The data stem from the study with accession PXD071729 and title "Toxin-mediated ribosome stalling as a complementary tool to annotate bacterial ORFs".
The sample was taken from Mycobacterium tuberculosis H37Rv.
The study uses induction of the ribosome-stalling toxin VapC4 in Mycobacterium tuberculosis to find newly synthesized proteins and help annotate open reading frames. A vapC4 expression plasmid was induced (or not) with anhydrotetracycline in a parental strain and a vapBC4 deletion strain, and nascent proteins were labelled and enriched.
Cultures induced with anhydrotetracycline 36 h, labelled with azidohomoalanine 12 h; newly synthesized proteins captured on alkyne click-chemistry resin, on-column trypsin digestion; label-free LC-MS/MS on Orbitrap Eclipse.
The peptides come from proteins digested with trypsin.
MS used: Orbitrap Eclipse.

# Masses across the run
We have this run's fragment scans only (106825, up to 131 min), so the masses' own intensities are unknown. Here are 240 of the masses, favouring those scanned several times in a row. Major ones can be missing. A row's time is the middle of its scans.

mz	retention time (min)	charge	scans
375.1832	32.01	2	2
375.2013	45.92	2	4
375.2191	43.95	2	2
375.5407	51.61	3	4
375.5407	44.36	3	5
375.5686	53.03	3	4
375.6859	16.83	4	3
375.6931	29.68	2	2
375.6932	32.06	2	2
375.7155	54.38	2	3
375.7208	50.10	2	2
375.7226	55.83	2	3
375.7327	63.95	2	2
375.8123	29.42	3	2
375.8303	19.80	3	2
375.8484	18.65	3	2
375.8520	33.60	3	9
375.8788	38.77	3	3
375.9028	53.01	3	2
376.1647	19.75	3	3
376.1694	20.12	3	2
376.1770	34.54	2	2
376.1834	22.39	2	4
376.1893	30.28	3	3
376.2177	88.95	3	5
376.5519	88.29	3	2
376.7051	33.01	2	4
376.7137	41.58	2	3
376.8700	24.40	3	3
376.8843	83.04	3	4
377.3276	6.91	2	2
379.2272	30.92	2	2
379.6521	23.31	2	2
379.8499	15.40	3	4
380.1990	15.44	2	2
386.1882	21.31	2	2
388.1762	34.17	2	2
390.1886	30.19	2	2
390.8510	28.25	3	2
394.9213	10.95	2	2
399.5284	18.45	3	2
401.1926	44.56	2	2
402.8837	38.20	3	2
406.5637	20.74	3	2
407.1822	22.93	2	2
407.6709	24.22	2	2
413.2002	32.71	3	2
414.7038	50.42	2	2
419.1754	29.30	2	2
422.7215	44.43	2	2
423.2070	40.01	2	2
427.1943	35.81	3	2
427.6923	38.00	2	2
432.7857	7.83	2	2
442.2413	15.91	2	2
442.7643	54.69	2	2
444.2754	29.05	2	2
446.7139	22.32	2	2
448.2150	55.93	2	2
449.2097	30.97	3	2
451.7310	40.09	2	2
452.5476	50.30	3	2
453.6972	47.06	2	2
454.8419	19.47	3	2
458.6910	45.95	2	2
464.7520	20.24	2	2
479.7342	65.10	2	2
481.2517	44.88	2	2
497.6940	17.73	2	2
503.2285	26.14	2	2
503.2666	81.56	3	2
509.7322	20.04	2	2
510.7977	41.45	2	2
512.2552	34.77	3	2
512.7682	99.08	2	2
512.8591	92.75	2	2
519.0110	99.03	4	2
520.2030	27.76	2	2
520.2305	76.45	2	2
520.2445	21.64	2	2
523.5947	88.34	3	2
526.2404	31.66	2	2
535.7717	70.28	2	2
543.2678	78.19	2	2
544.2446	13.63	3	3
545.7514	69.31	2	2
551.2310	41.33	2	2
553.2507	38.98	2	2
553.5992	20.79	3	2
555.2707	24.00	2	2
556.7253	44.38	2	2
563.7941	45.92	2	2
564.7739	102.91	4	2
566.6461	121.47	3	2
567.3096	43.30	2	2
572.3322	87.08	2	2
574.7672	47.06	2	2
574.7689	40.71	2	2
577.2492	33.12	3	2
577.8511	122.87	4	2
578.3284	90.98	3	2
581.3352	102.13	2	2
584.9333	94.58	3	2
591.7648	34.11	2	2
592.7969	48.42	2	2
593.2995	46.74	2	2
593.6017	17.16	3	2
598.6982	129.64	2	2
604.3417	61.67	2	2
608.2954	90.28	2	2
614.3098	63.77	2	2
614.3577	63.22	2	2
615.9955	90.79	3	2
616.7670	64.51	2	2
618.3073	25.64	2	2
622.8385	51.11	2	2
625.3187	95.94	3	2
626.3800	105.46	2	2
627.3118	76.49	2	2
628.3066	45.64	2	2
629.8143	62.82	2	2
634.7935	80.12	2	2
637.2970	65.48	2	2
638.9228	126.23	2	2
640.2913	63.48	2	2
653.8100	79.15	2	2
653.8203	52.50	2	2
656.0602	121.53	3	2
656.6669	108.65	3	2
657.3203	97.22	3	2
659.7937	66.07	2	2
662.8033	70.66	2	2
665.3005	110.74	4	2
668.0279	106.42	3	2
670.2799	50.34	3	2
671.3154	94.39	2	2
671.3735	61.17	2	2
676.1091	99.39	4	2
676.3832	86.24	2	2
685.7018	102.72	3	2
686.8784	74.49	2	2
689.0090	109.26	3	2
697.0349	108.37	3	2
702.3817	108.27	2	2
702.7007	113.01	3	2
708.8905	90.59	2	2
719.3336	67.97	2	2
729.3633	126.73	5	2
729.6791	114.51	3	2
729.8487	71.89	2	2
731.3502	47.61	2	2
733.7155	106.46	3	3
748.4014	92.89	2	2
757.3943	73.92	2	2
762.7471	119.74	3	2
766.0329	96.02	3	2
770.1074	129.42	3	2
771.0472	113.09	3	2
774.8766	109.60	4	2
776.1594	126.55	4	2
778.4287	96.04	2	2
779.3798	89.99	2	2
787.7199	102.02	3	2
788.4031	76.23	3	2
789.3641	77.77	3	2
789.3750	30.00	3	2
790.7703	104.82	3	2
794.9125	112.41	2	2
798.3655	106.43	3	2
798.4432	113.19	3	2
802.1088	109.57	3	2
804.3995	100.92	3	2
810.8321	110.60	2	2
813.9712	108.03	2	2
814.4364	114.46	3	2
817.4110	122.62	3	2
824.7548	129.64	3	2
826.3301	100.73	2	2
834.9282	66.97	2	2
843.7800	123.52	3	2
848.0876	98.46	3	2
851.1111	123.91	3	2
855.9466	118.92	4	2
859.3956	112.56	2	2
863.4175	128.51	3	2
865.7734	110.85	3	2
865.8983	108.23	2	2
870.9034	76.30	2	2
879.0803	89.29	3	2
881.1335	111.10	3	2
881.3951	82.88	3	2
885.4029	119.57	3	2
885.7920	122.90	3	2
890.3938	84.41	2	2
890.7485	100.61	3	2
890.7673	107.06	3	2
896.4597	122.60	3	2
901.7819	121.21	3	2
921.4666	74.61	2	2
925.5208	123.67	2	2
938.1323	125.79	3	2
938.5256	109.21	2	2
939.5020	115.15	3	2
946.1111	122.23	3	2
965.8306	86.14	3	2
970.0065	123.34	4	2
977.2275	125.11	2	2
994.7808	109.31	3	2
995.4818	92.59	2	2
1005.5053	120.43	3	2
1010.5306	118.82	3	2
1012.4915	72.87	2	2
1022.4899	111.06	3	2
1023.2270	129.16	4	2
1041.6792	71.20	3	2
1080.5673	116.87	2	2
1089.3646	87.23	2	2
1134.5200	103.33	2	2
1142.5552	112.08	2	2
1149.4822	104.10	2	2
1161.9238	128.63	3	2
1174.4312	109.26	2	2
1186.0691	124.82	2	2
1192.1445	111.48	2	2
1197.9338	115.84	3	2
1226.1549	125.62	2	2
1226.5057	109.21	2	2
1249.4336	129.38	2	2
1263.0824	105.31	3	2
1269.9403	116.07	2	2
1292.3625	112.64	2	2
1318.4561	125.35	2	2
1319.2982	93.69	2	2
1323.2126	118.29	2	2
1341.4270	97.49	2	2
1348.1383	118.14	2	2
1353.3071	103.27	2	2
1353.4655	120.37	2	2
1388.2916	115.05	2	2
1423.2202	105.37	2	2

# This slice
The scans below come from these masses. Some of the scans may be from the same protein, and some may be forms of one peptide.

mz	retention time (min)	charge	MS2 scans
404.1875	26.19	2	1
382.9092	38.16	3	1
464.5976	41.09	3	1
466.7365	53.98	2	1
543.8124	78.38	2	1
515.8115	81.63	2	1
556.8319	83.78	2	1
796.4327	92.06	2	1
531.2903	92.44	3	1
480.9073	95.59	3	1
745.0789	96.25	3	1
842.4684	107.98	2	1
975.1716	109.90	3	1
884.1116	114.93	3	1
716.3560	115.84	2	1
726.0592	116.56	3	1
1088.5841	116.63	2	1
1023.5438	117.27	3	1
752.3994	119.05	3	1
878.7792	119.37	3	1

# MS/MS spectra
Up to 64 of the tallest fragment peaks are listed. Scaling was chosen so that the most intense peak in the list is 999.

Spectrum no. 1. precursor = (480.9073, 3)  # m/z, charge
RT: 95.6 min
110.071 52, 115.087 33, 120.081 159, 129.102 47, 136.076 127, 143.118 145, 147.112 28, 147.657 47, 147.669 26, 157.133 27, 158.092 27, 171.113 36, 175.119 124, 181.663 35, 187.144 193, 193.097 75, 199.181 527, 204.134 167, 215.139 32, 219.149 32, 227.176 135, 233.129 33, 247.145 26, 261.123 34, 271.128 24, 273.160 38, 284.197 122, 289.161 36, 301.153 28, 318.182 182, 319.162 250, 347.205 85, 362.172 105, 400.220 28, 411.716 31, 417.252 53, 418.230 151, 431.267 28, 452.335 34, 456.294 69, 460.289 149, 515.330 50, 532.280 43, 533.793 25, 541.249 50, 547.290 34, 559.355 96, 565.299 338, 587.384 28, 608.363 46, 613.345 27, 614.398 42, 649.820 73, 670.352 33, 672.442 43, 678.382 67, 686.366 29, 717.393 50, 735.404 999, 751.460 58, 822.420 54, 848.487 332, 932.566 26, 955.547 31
Marked peaks: 175.12 y1+ | 649.82 y11++ | 158.09 y1-NH3+ | 115.09 a2+ | 120.08 Imm-F
Proposed peptide: AAGFSDRPFSVMR [tentative]
Protein: Alpha/beta hydrolase (Rv0272c, P95229), if the peptide is right
Probable co-eluting peptide: ILGIFVDGK (2+), giving 147.11 y1+ | 204.13 y2+ | 227.18 b2+ | 284.20 b3+ | 319.16 y3+ | 418.23 y4+ | 565.30 y5+ | 678.38 y6+ | 735.40 y7+ | 848.49 y8+

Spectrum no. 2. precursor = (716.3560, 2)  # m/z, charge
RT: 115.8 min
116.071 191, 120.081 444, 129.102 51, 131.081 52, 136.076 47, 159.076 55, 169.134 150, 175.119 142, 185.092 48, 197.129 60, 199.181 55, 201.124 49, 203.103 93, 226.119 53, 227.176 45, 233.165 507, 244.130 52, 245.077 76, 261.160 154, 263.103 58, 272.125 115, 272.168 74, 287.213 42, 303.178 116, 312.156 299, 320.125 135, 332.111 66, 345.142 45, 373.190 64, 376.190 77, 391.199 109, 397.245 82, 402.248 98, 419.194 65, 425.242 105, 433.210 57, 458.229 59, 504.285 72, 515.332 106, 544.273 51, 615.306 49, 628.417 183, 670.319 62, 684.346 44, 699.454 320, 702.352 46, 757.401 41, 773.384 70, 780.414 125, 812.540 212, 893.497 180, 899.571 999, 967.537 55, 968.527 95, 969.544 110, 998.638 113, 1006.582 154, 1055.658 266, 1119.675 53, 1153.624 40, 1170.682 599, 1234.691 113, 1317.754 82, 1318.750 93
Marked peaks: 116.07 y1+ | 203.10 y2+ | 159.08 b2+ | 345.14 b4+ | 458.23 b5+ | 702.35 b7+ | 773.38 b8+ | 185.09 y2-H2O+ | 684.35 b7-H2O+ | 967.54 b10-H2O+ | 131.08 a2+
Proposed peptide: SAADLMLALVDESP [fairly confident]
Protein: HTH-type transcriptional regulator Rv0880 (Rv0880, P9WMF1)

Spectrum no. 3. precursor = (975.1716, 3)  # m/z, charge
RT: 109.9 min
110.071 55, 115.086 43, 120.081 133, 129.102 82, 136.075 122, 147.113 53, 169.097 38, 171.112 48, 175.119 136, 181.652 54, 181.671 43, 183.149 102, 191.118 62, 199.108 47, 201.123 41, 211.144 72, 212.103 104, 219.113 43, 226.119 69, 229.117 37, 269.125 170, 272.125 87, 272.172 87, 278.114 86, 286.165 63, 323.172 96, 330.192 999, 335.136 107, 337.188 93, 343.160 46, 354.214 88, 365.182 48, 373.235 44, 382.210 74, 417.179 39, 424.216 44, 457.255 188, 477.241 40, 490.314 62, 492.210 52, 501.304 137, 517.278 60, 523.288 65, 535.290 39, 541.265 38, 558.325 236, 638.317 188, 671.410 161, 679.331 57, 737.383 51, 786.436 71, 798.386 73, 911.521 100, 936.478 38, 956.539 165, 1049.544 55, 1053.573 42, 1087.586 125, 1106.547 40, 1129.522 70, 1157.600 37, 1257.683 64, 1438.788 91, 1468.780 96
Marked peaks: 147.11 y1+ | 501.30 y5+ | 558.33 y6+ | 671.41 y7+ | 786.44 y8+ | 956.54 y10+ | 1087.59 y11+ | 1257.68 y13+ | 1468.78 y15+ | 219.11 b2+ | 492.21 b5+ | 1129.52 b11+ | 129.10 y1-H2O+ | 535.29 y11-H2O++ | 191.12 a2+ | 212.10 internal GPG | 269.13 internal PNG | 272.13 internal DVG | 323.17 internal PPQ | 343.16 internal DVGA | 382.21 internal AVPN | 417.18 internal MGLD | 523.29 internal PPQTV | 541.27 internal PQTVD | 638.32 internal PPQTVD | 120.08 Imm-F
Proposed peptide: FAADSPPQTVDVGAVPNGLMGLDIGPGSIK [fairly confident]
Protein: Phosphoglycerate kinase (pgk, P9WID1)

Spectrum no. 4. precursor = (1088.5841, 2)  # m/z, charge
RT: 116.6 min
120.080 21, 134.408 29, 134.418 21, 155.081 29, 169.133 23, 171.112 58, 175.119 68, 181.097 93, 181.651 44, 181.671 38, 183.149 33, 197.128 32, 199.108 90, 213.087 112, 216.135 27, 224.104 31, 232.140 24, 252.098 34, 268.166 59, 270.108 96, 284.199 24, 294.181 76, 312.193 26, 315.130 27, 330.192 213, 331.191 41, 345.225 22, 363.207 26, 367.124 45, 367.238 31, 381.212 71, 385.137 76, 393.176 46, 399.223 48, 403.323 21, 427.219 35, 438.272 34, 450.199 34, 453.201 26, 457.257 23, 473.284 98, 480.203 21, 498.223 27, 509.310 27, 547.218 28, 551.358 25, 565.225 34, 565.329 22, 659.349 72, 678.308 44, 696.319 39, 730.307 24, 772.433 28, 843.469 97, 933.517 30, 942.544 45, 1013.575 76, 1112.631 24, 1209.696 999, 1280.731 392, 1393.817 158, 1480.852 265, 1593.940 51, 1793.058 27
Marked peaks: 175.12 y1+ | 232.14 y2+ | 345.23 y3+ | 473.28 y4+ | 659.35 y6+ | 772.43 y7+ | 843.47 y8+ | 942.54 y9+ | 1013.58 y10+ | 1209.70 y12+ | 1280.73 y13+ | 1393.82 y14+ | 1480.85 y15+ | 1593.94 y16+ | 270.11 b3+ | 385.14 b4+ | 696.32 b7+ | 252.10 b3-H2O+ | 367.12 b4-H2O+ | 565.23 b6-H2O+ | 678.31 b7-H2O+ | 155.08 internal GP | 169.13 internal PV-CO | 171.11 internal VA | 181.10 internal PT-H2O | 197.13 internal PV | 199.11 internal PT | 213.09 internal PD | 268.17 internal APV | 284.20 internal VAL | 294.18 internal PTL-H2O | 312.19 internal PTL | 315.13 internal GEQ | 399.22 internal PTLS | 427.22 internal DPTL | 438.27 internal PVAVA | 551.36 internal PVAVAL
Proposed peptide: DGPDPTLSLAPVAVALGEQLGR [confident]
Protein: Phosphoglycerate kinase (pgk, P9WID1)

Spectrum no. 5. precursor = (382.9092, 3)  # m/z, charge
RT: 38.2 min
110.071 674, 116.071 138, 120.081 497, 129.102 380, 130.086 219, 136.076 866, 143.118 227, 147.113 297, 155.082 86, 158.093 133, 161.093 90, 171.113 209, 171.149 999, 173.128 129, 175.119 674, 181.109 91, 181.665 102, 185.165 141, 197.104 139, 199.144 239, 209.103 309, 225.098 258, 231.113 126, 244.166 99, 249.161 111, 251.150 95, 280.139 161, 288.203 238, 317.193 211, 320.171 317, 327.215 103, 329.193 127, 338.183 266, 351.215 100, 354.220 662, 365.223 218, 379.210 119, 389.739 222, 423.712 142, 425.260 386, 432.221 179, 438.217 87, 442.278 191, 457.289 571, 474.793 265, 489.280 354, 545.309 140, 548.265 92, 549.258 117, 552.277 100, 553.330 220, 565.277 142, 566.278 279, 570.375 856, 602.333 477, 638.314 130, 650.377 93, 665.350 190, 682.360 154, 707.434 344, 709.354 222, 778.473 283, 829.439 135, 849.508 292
Marked peaks: 147.11 y1+ | 244.17 y2+ | 457.29 y4+ | 570.38 y5+ | 707.43 y6+ | 354.22 y6++ | 778.47 y7+ | 389.74 y7++ | 849.51 y8+ | 425.26 y8++ | 474.79 y9++ | 199.14 b2+ | 129.10 y1-H2O+ | 130.09 y1-NH3+ | 365.22 b8-H2O++ | 171.15 a2+ | 143.12 internal VA-CO | 171.11 internal VA | 181.11 internal AH-CO | 209.10 internal AH | 251.15 internal HL | 280.14 internal AAH | 327.22 internal LGR | 379.21 internal VAAH | 110.07 Imm-H
Proposed peptide: VVVAAHLGRPK [confident]
Protein: Phosphoglycerate kinase (pgk, P9WID1)

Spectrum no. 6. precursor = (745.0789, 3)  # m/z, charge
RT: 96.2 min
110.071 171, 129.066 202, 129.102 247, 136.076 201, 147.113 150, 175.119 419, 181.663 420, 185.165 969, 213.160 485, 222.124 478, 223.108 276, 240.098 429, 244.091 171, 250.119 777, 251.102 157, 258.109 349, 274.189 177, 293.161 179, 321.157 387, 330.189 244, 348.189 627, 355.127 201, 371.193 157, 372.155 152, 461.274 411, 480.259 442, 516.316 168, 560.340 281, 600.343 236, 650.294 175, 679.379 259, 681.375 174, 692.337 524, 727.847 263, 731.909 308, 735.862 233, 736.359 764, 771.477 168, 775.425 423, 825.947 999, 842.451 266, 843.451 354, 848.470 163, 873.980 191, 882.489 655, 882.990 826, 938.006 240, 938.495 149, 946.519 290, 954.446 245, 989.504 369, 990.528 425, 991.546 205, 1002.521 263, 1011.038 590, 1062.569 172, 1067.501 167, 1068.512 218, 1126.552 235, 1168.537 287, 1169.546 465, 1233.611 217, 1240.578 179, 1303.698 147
Marked peaks: 147.11 y1+ | 348.19 y4+ | 461.27 y5+ | 560.34 y6+ | 731.91 y14++ | 775.43 y15++ | 825.95 y16++ | 882.49 y17++ | 946.52 y18++ | 1011.04 y19++ | 213.16 b2+ | 129.10 y1-H2O+ | 679.38 y13-H2O++ | 873.98 y17-NH3++ | 938.01 y18-NH3++ | 1002.52 y19-NH3++ | 991.55 b19-H2O++ | 185.17 a2+ | 371.19 internal LEQ | 136.08 Imm-Y | 882.99 y17++ isotope
Proposed peptide: VLEQLTSSTQRPYAVVLGGSK [confident]
Protein: Phosphoglycerate kinase (pgk, P9WID1)

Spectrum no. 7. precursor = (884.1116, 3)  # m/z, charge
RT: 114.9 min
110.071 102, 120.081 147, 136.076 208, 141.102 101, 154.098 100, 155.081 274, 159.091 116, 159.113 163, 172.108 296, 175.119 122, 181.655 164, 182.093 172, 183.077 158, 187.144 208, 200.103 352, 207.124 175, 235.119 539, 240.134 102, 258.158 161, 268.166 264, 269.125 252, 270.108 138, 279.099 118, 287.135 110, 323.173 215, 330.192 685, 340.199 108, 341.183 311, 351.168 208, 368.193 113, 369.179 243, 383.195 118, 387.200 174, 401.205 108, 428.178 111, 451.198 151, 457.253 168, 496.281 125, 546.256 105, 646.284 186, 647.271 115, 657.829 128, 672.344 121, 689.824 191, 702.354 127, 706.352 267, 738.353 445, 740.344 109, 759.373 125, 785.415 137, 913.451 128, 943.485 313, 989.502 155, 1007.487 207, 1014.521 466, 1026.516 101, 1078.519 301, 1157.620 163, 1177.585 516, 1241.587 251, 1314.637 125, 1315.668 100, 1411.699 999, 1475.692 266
Marked peaks: 175.12 y1+ | 451.20 y3+ | 1007.49 y9+ | 1078.52 y10+ | 1241.59 y11+ | 689.82 y12++ | 1475.69 y13+ | 738.35 y13++ | 200.10 b2+ | 287.14 b3+ | 258.16 y2-CH4SO+ | 387.20 y3-CH4SO+ | 785.42 y7-CH4SO+ | 943.49 y9-CH4SO+ | 1014.52 y10-CH4SO+ | 1177.59 y11-CH4SO+ | 1314.64 y12-CH4SO+ | 657.83 y12-CH4SO++ | 1411.70 y13-CH4SO+ | 706.35 y13-CH4SO++ | 182.09 b2-H2O+ | 183.08 b2-NH3+ | 269.13 b3-H2O+ | 270.11 b3-NH3+ | 368.19 b4-H2O+ | 369.18 b4-NH3+ | 646.28 b6-H2O+ | 647.27 b6-NH3+ | 759.37 b7-H2O+ | 1157.62 b11-H2O+ | 172.11 a2+ | 401.21 internal DIAT | 110.07 Imm-H | 136.08 Imm-Y
Proposed peptide: QASVYDIATLLPHYAGTLVADEM[Oxidation]R [fairly confident]
Protein: Phosphoglycerate kinase (pgk, P9WID1)

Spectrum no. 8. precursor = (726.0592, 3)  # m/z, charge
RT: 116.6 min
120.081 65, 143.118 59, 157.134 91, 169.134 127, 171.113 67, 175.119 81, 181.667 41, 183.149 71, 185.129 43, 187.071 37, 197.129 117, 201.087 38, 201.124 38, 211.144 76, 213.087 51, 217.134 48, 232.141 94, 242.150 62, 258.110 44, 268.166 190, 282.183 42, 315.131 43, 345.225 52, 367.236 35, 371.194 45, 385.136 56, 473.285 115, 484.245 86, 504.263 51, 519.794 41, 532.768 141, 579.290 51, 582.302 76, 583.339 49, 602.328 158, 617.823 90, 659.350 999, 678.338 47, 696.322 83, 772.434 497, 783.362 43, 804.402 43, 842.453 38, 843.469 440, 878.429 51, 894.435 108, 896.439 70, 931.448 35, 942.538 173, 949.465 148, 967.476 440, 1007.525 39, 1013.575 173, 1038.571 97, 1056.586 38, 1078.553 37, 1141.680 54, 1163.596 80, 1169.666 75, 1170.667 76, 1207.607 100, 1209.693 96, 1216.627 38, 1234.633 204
Same neutral mass as scan 4, in a different charge state and at about the same time. The peaks in common include scan 4's y3+, y4+, y6+, y7+, y8+, y9+, y10+ and y12+.
Marked peaks: 175.12 y1+ | 232.14 y2+ | 345.23 y3+ | 473.29 y4+ | 602.33 y5+ | 659.35 y6+ | 772.43 y7+ | 843.47 y8+ | 942.54 y9+ | 1013.58 y10+ | 1209.69 y12+ | 385.14 b4+ | 696.32 b7+ | 896.44 b9+ | 967.48 b10+ | 1163.60 b12+ | 1234.63 b13+ | 878.43 b9-H2O+ | 949.47 b10-H2O+ | 1216.63 b13-H2O+ | 143.12 internal VA-CO | 157.13 internal LA-CO | 169.13 internal PV-CO | 171.11 internal VA | 185.13 internal LA | 187.07 internal GE | 197.13 internal PV | 201.12 internal LS | 213.09 internal PD | 242.15 internal QL | 258.11 internal EQ | 268.17 internal APV | 282.18 internal LAP | 315.13 internal GEQ | 367.24 internal PVAV | 371.19 internal EQL
Proposed peptide: DGPDPTLSLAPVAVALGEQLGR [confident]
Protein: Phosphoglycerate kinase (pgk, P9WID1)
Probable co-eluting peptide: HGADVVVTDLAELL (2+), giving 579.29 b6+ | 894.44 b9+ | 1007.53 b10+ | 1078.55 b11+

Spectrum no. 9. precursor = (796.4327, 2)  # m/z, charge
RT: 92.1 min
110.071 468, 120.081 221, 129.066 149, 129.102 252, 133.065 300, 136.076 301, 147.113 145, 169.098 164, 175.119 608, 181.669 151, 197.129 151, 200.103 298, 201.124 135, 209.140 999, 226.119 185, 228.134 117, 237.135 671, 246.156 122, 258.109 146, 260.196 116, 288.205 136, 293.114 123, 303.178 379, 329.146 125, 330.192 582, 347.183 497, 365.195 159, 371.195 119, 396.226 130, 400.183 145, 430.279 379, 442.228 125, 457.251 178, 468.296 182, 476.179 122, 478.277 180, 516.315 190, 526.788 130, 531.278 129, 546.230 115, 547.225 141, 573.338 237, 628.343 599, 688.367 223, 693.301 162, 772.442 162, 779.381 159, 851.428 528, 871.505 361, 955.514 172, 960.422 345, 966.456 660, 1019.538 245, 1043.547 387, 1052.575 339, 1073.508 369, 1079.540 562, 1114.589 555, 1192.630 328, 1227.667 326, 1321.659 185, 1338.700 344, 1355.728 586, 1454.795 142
Marked peaks: 175.12 y1+ | 246.16 y2+ | 430.28 y4+ | 871.51 y9+ | 1043.55 y11+ | 1114.59 y12+ | 1227.67 y13+ | 1355.73 y14+ | 1454.80 y15+ | 237.14 b2+ | 365.20 b3+ | 478.28 b4+ | 1338.70 y14-NH3+ | 347.18 b3-H2O+ | 209.14 a2+ | 228.13 internal VGA | 258.11 internal ADA | 371.20 internal GDVV | 110.07 Imm-H
Proposed peptide: HVQLAGDVVGADALAR [confident]
Protein: Phosphoglycerate kinase (pgk, P9WID1)

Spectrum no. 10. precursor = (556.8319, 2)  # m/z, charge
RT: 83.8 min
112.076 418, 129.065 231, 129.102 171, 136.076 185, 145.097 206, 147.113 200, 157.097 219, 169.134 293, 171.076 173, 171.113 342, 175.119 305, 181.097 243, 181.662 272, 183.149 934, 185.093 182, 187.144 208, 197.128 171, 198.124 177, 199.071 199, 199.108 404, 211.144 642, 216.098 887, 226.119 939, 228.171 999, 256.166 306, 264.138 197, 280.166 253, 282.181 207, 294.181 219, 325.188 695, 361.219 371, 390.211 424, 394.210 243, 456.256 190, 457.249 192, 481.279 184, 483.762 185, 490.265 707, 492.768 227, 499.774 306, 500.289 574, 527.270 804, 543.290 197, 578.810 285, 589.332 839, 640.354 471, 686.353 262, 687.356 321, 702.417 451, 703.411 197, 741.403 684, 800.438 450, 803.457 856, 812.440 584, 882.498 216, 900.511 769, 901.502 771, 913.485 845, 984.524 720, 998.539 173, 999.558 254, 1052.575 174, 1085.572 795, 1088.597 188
Marked peaks: 147.11 y1+ | 803.46 y7+ | 500.29 y9++ | 211.14 b2+ | 129.10 y1-H2O+ | 183.15 a2+
Proposed peptide: LPVDLVVTEK [fairly confident]
Protein: Phosphoglycerate kinase (pgk, P9WID1)

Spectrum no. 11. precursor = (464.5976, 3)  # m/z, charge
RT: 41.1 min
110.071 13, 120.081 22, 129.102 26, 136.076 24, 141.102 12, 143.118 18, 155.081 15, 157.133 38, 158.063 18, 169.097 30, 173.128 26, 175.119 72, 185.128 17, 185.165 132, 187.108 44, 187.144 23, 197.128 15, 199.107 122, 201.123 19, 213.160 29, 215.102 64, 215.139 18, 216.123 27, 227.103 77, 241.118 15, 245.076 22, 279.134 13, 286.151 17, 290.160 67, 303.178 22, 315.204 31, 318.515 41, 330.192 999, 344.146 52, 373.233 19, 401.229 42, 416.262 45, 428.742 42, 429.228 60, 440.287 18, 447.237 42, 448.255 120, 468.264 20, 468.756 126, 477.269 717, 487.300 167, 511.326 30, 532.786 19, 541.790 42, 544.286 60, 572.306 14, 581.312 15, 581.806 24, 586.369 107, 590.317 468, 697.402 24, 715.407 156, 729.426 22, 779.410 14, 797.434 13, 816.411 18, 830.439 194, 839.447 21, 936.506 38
Marked peaks: 175.12 y1+ | 303.18 y3+ | 447.24 y5+ | 544.29 y6+ | 428.74 y9++ | 477.27 y10++ | 541.79 y11++ | 590.32 y12++ | 213.16 b2+ | 286.15 y3-NH3+ | 839.45 y9-NH3+ | 936.51 y10-NH3+ | 468.26 y10-H2O++ | 468.76 y10-NH3++ | 532.79 y11-H2O++ | 581.31 y12-H2O++ | 581.81 y12-NH3++ | 185.17 a2+ | 155.08 internal PG | 197.13 internal VP | 199.11 internal PE-CO | 227.10 internal PE
Proposed peptide: IVPEPGVRPGSGAR [confident]
Protein: Conserved alanine valine rich protein (Rv3212, O05854)
Probable co-eluting peptide: VDEVALQR (2+), giving 215.10 b2+ | 344.15 b3+ | 416.26 y3+ | 487.30 y4+ | 586.37 y5+ | 715.41 y6+ | 830.44 y7+

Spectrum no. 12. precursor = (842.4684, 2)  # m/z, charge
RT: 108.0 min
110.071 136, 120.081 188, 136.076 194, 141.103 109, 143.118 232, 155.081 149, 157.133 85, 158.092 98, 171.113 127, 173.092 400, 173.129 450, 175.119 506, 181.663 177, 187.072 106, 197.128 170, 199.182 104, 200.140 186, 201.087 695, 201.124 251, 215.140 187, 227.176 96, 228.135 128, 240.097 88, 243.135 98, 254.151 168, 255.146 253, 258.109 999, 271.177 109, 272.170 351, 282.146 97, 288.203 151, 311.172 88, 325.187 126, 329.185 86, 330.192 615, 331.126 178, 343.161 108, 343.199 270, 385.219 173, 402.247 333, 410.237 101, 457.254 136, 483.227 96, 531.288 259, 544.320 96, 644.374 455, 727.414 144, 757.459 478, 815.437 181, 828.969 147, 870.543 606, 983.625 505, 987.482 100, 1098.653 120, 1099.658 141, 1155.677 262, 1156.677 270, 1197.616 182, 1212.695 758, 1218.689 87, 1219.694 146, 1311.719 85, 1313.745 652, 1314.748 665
Marked peaks: 175.12 y1+ | 288.20 y2+ | 402.25 y3+ | 531.29 y4+ | 644.37 y5+ | 757.46 y6+ | 870.54 y7+ | 983.63 y8+ | 1098.65 y9+ | 1155.68 y10+ | 1212.70 y11+ | 1313.75 y12+ | 201.09 b2+ | 258.11 b3+ | 158.09 y1-NH3+ | 271.18 y2-NH3+ | 385.22 y3-NH3+ | 240.10 b3-H2O+ | 173.09 a2+ | 143.12 internal GL-CO | 171.11 internal GL | 187.07 internal EG | 197.13 internal LT-H2O | 199.18 internal IL-CO | 200.14 internal NI-CO | 215.14 internal LT | 227.18 internal IL | 228.14 internal NI | 243.14 internal LE | 329.19 internal GLTG | 331.13 internal TGGD | 343.16 internal GGDI | 1099.66 y9+ isotope | 1156.68 y10+ isotope | 1314.75 y12+ isotope
Proposed peptide: AEGLTGGDILLLENIR [confident]
Protein: Phosphoglycerate kinase (pgk, P9WID1)

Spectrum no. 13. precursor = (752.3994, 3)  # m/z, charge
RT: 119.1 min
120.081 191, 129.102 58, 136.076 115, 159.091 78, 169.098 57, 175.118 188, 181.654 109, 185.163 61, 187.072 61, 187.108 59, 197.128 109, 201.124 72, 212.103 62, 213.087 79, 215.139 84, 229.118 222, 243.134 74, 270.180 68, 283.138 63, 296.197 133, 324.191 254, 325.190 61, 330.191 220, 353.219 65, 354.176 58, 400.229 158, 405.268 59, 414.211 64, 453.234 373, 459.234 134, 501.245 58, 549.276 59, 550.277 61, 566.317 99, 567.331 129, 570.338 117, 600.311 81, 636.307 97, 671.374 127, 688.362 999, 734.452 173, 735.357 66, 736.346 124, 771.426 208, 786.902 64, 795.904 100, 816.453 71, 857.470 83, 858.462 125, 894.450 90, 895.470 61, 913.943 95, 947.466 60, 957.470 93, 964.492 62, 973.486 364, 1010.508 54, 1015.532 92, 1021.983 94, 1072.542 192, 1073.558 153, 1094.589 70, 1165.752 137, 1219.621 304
Marked peaks: 175.12 y1+ | 567.33 y5+ | 771.43 y7+ | 973.49 y9+ | 1219.62 y11+ | 688.36 y13++ | 795.90 y16++ | 324.19 b3+ | 453.23 b4+ | 566.32 b5+ | 786.90 y16-H2O++ | 197.13 a2+ | 296.20 a3+ | 169.10 internal VS-H2O | 187.11 internal VS | 201.12 internal VE-CO | 215.14 internal EL-CO | 229.12 internal VE | 243.13 internal EL | 270.18 internal LVG | 120.08 Imm-F
Proposed peptide: [Gln->pyro-Glu]-QLVELVGTGGVFVSDGFGVVHR [confident]
Protein: Phosphoglycerate kinase (pgk, P9WID1)

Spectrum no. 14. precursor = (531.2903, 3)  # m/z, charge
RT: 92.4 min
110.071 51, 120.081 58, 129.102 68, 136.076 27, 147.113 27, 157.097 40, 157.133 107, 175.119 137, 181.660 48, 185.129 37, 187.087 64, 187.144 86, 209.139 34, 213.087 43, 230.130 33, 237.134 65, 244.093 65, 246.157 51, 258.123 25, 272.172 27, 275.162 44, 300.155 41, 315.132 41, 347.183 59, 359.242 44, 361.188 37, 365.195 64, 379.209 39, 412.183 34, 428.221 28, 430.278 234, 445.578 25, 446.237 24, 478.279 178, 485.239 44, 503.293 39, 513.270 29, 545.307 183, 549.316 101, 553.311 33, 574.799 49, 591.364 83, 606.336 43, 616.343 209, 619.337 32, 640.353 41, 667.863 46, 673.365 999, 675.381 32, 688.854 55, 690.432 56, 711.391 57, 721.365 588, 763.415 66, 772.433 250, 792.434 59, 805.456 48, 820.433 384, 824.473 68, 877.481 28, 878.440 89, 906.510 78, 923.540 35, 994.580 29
The same neutral mass as scan 9, in a different charge state and at about the same time. Shared peaks include scan 9's b2+, b3+, b4+, y1+, y2+ and y4+.
Marked peaks: 175.12 y1+ | 246.16 y2+ | 359.24 y3+ | 430.28 y4+ | 545.31 y5+ | 616.34 y6+ | 673.37 y7+ | 772.43 y8+ | 237.13 b2+ | 365.20 b3+ | 478.28 b4+ | 549.32 b5+ | 275.16 b5++ | 606.34 b6+ | 721.37 b7+ | 361.19 b7++ | 820.43 b8+ | 513.27 y11-H2O++ | 347.18 b3-H2O+ | 209.14 a2+ | 792.43 a8+ | 129.10 internal VG-CO | 157.10 internal VG | 157.13 internal LA-CO | 185.13 internal LA | 244.09 internal AGD | 300.16 internal DAL | 315.13 internal GADA | 110.07 Imm-H
Proposed peptide: HVQLAGDVVGADALAR [confident]
Protein: Phosphoglycerate kinase (pgk, P9WID1)

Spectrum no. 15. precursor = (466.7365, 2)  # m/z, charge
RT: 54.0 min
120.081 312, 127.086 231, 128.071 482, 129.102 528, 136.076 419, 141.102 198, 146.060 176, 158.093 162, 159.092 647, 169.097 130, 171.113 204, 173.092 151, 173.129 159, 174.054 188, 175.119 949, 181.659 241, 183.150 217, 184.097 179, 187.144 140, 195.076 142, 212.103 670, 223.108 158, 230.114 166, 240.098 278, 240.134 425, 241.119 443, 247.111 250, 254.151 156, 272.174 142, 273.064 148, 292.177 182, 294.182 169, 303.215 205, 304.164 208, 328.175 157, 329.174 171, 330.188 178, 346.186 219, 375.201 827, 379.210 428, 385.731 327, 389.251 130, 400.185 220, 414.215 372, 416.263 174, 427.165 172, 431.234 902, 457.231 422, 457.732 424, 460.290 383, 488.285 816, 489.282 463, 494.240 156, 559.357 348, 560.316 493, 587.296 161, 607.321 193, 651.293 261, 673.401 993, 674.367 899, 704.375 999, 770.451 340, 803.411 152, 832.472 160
Marked peaks: 175.12 y1+ | 304.16 y2+ | 375.20 y3+ | 488.29 y4+ | 674.37 y5+ | 803.41 y6+ | 158.09 y1-NH3+ | 329.17 y5-NH3++ | 240.10 b2-H2O+ | 427.17 b3-NH3+ | 230.11 a2+ | 457.23 precursor-H2O++ | 159.09 Imm-W | 457.73 precursor-H2O++ isotope
Proposed peptide: QEWLAER at M+1 [confident]
Protein: HTH-type transcriptional regulator Rv0880 (Rv0880, P9WMF1)

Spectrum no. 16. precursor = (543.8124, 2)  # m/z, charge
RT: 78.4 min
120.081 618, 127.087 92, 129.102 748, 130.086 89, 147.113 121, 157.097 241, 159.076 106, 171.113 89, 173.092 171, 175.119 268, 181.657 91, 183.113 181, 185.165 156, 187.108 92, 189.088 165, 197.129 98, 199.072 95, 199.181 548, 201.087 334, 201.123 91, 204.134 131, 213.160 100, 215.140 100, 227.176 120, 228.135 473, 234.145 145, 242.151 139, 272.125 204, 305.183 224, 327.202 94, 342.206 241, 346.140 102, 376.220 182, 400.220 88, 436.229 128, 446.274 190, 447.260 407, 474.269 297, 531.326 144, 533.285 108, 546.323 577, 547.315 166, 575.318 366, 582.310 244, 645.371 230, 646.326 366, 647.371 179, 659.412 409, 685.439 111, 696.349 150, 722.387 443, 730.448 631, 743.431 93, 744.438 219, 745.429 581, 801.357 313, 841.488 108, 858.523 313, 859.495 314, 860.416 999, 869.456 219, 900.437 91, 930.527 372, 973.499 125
Marked peaks: 147.11 y1+ | 204.13 y2+ | 305.18 y3+ | 376.22 y4+ | 447.26 y5+ | 546.32 y6+ | 659.41 y7+ | 730.45 y8+ | 859.50 y9+ | 930.53 y10+ | 157.10 b2+ | 228.14 b3+ | 130.09 y1-NH3+ | 187.11 y2-NH3+ | 129.10 a2+ | 242.15 internal VAA | 272.13 internal AEA
Proposed peptide: GVAEAIVAATGK [confident]
Protein: Phosphoglycerate kinase (pgk, P9WID1)
Probable co-eluting peptide: LLDVGDLGER (2+), giving 175.12 y1+ | 227.18 b2+ | 342.21 b3+ | 474.27 y4+ | 860.42 y8+ | 973.50 y9+

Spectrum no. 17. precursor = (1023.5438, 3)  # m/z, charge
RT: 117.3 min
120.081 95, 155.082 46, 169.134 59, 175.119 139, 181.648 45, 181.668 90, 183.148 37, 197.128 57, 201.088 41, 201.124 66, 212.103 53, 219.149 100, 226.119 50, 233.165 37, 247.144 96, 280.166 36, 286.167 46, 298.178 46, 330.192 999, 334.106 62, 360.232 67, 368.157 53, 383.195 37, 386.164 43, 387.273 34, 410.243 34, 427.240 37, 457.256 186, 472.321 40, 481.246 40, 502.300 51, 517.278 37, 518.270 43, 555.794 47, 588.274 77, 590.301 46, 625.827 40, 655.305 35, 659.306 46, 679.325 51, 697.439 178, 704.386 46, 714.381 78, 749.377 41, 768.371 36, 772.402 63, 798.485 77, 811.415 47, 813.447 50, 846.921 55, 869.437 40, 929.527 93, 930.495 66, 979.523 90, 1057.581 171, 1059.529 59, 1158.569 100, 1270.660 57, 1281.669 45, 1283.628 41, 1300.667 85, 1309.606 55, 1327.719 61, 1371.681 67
Marked peaks: 175.12 y1+ | 472.32 y4+ | 697.44 y7+ | 798.49 y8+ | 929.53 y9+ | 1057.58 y11+ | 1300.67 y13+ | 979.52 y20++ | 212.10 b2+ | 386.16 b4+ | 869.44 b9+ | 1283.63 y13-NH3+ | 368.16 b4-H2O+ | 226.12 internal PGA
Proposed peptide: NPSSPVSLSQLSALTTLANEGAMTPGALAIR at M+1 [fairly confident]
Protein: HTH-type transcriptional regulator Rv0880 (Rv0880, P9WMF1)

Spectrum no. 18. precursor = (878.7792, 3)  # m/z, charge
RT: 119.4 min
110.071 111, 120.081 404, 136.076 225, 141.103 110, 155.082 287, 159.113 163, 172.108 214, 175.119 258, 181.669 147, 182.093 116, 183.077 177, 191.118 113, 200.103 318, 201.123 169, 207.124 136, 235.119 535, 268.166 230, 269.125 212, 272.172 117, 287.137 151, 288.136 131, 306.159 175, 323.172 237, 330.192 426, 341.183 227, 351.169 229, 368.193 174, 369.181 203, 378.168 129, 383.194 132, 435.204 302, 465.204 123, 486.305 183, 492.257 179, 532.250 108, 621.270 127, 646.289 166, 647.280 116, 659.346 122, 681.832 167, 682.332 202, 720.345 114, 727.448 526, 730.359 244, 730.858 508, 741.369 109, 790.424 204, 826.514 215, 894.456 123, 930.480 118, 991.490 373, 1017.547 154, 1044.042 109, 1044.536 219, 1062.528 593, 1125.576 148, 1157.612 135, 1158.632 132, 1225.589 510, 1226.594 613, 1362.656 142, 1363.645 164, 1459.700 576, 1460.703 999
Relative to scan 7, this peptide measures about 16.00 Da lighter. Shared peaks include that scan's b2+, b3+ and y1+. Moved by the same mass, divided by the ion's charge: that scan's y3+ to 435.20, y9+ to 991.49, y11+ to 1225.59, y12++ to 681.83, y13+ to 1459.70.
Marked peaks: 175.12 y1+ | 306.16 y2+ | 435.20 y3+ | 621.27 y5+ | 720.35 y6+ | 991.49 y9+ | 1225.59 y11+ | 1362.66 y12+ | 681.83 y12++ | 1459.70 y13+ | 730.36 y13++ | 200.10 b2+ | 287.14 b3+ | 182.09 b2-H2O+ | 183.08 b2-NH3+ | 269.13 b3-H2O+ | 368.19 b4-H2O+ | 369.18 b4-NH3+ | 532.25 b5-NH3+ | 646.29 b6-H2O+ | 1044.54 b10-H2O+ | 1157.61 b11-H2O+ | 172.11 a2+ | 207.12 internal PH-CO | 235.12 internal PH | 378.17 internal VYD | 110.07 Imm-H | 136.08 Imm-Y | 682.33 y12++ isotope | 1226.59 y11+ isotope | 1460.70 y13+ isotope
Proposed peptide: QASVYDIATLLPHYAGTLVADEMR [confident]
Protein: Phosphoglycerate kinase (pgk, P9WID1)

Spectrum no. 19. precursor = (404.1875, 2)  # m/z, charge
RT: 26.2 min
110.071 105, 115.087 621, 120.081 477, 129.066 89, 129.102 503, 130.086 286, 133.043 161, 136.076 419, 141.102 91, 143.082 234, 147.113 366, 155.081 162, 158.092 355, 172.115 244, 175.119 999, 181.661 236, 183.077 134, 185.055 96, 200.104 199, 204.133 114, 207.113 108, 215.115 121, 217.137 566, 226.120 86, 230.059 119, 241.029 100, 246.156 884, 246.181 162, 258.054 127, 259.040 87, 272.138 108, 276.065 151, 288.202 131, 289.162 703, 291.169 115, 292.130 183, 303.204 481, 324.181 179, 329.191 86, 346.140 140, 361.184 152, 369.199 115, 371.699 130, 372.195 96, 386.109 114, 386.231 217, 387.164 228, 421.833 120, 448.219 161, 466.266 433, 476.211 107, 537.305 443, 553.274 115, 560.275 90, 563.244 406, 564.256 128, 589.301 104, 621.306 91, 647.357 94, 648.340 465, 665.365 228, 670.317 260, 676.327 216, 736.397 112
Marked peaks: 175.12 y1+ | 246.16 y2+ | 361.18 y3+ | 448.22 y4+ | 563.24 y5+ | 676.33 y6+ | 158.09 y1-NH3+ | 217.14 a2+
Proposed peptide: MLDSDAR [confident]
Protein: HTH-type transcriptional regulator Rv0880 (Rv0880, P9WMF1)
Probable co-eluting peptide: AAQAYGVK (2+), giving 143.08 b2+ | 147.11 y1+ | 246.18 y2+ | 303.20 y3+ | 466.27 y4+ | 537.31 y5+ | 665.37 y6+ | 736.40 y7+

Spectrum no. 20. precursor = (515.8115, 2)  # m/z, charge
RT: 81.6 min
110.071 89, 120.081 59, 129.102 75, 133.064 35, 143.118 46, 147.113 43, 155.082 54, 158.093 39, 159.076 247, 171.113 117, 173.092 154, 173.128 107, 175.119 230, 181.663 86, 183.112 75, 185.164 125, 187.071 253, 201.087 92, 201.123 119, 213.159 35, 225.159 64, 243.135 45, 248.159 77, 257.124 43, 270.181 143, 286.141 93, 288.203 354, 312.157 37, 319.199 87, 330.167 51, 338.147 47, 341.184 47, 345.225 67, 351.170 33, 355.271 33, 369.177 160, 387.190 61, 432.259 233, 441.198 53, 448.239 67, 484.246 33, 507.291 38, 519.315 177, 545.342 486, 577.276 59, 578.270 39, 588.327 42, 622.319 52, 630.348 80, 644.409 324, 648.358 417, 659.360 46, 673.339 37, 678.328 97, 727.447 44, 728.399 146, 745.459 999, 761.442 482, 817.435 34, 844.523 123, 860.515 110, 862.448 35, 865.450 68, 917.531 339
Marked peaks: 147.11 y1+ | 248.16 y2+ | 319.20 y3+ | 519.32 y5+ | 648.36 y6+ | 761.44 y7+ | 860.52 y8+ | 917.53 y9+ | 171.11 b2+ | 270.18 b3+ | 129.10 y1-H2O+ | 630.35 y6-H2O+ | 143.12 a2+ | 312.16 internal IES-H2O | 330.17 internal IES
Proposed peptide: LGVIESLATK [confident]
Protein: Phosphoglycerate kinase (pgk, P9WID1)
Probable co-eluting peptide: DAVTVLSGIR (2+), giving 175.12 y1+ | 187.07 b2+ | 286.14 b3+ | 288.20 y2+ | 345.23 y3+ | 387.19 b4+ | 432.26 y4+ | 545.34 y5+ | 644.41 y6+ | 745.46 y7+ | 844.52 y8+

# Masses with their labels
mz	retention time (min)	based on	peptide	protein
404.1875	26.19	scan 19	MLDSDAR	Rv0880
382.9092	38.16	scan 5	VVVAAHLGRPK	pgk
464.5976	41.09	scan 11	IVPEPGVRPGSGAR	Conserved alanine valine rich protein (O05854)
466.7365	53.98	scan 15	QEWLAER at M+1	Rv0880
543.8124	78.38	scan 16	GVAEAIVAATGK	pgk
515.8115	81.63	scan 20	LGVIESLATK	pgk
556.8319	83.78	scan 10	LPVDLVVTEK	pgk
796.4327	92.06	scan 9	HVQLAGDVVGADALAR	pgk
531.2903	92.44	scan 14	HVQLAGDVVGADALAR	pgk
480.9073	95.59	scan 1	AAGFSDRPFSVMR (only a guess)	Alpha/beta hydrolase (P95229), if the peptide is right
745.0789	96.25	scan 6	VLEQLTSSTQRPYAVVLGGSK	pgk
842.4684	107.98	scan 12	AEGLTGGDILLLENIR	pgk
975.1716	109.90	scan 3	FAADSPPQTVDVGAVPNGLMGLDIGPGSIK	pgk
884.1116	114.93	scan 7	QASVYDIATLLPHYAGTLVADEM[Oxidation]R	pgk
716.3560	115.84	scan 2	SAADLMLALVDESP	Rv0880
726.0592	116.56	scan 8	DGPDPTLSLAPVAVALGEQLGR	pgk
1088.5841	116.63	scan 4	DGPDPTLSLAPVAVALGEQLGR	pgk
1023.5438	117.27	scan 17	NPSSPVSLSQLSALTTLANEGAMTPGALAIR at M+1	Rv0880
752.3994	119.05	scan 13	[Gln->pyro-Glu]-QLVELVGTGGVFVSDGFGVVHR	pgk
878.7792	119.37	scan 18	QASVYDIATLLPHYAGTLVADEMR	pgk

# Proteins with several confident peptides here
- Scans 2, 15, 17 and 19: 4 peptides of HTH-type transcriptional regulator Rv0880 (Rv0880, P9WMF1). These scans cover residues 1-7, 27-57, 110-116 and 130-143 of its 143 residues.
- Scans 3, 4, 5, 6, 7, 8, 9, 10, 12, 13, 14, 16, 18 and 20: 11 peptides of Phosphoglycerate kinase (pgk, P9WID1). These scans cover residues 58-122, 141-162, 164-208, 213-222, 270-309 and 341-352 of its 412 residues.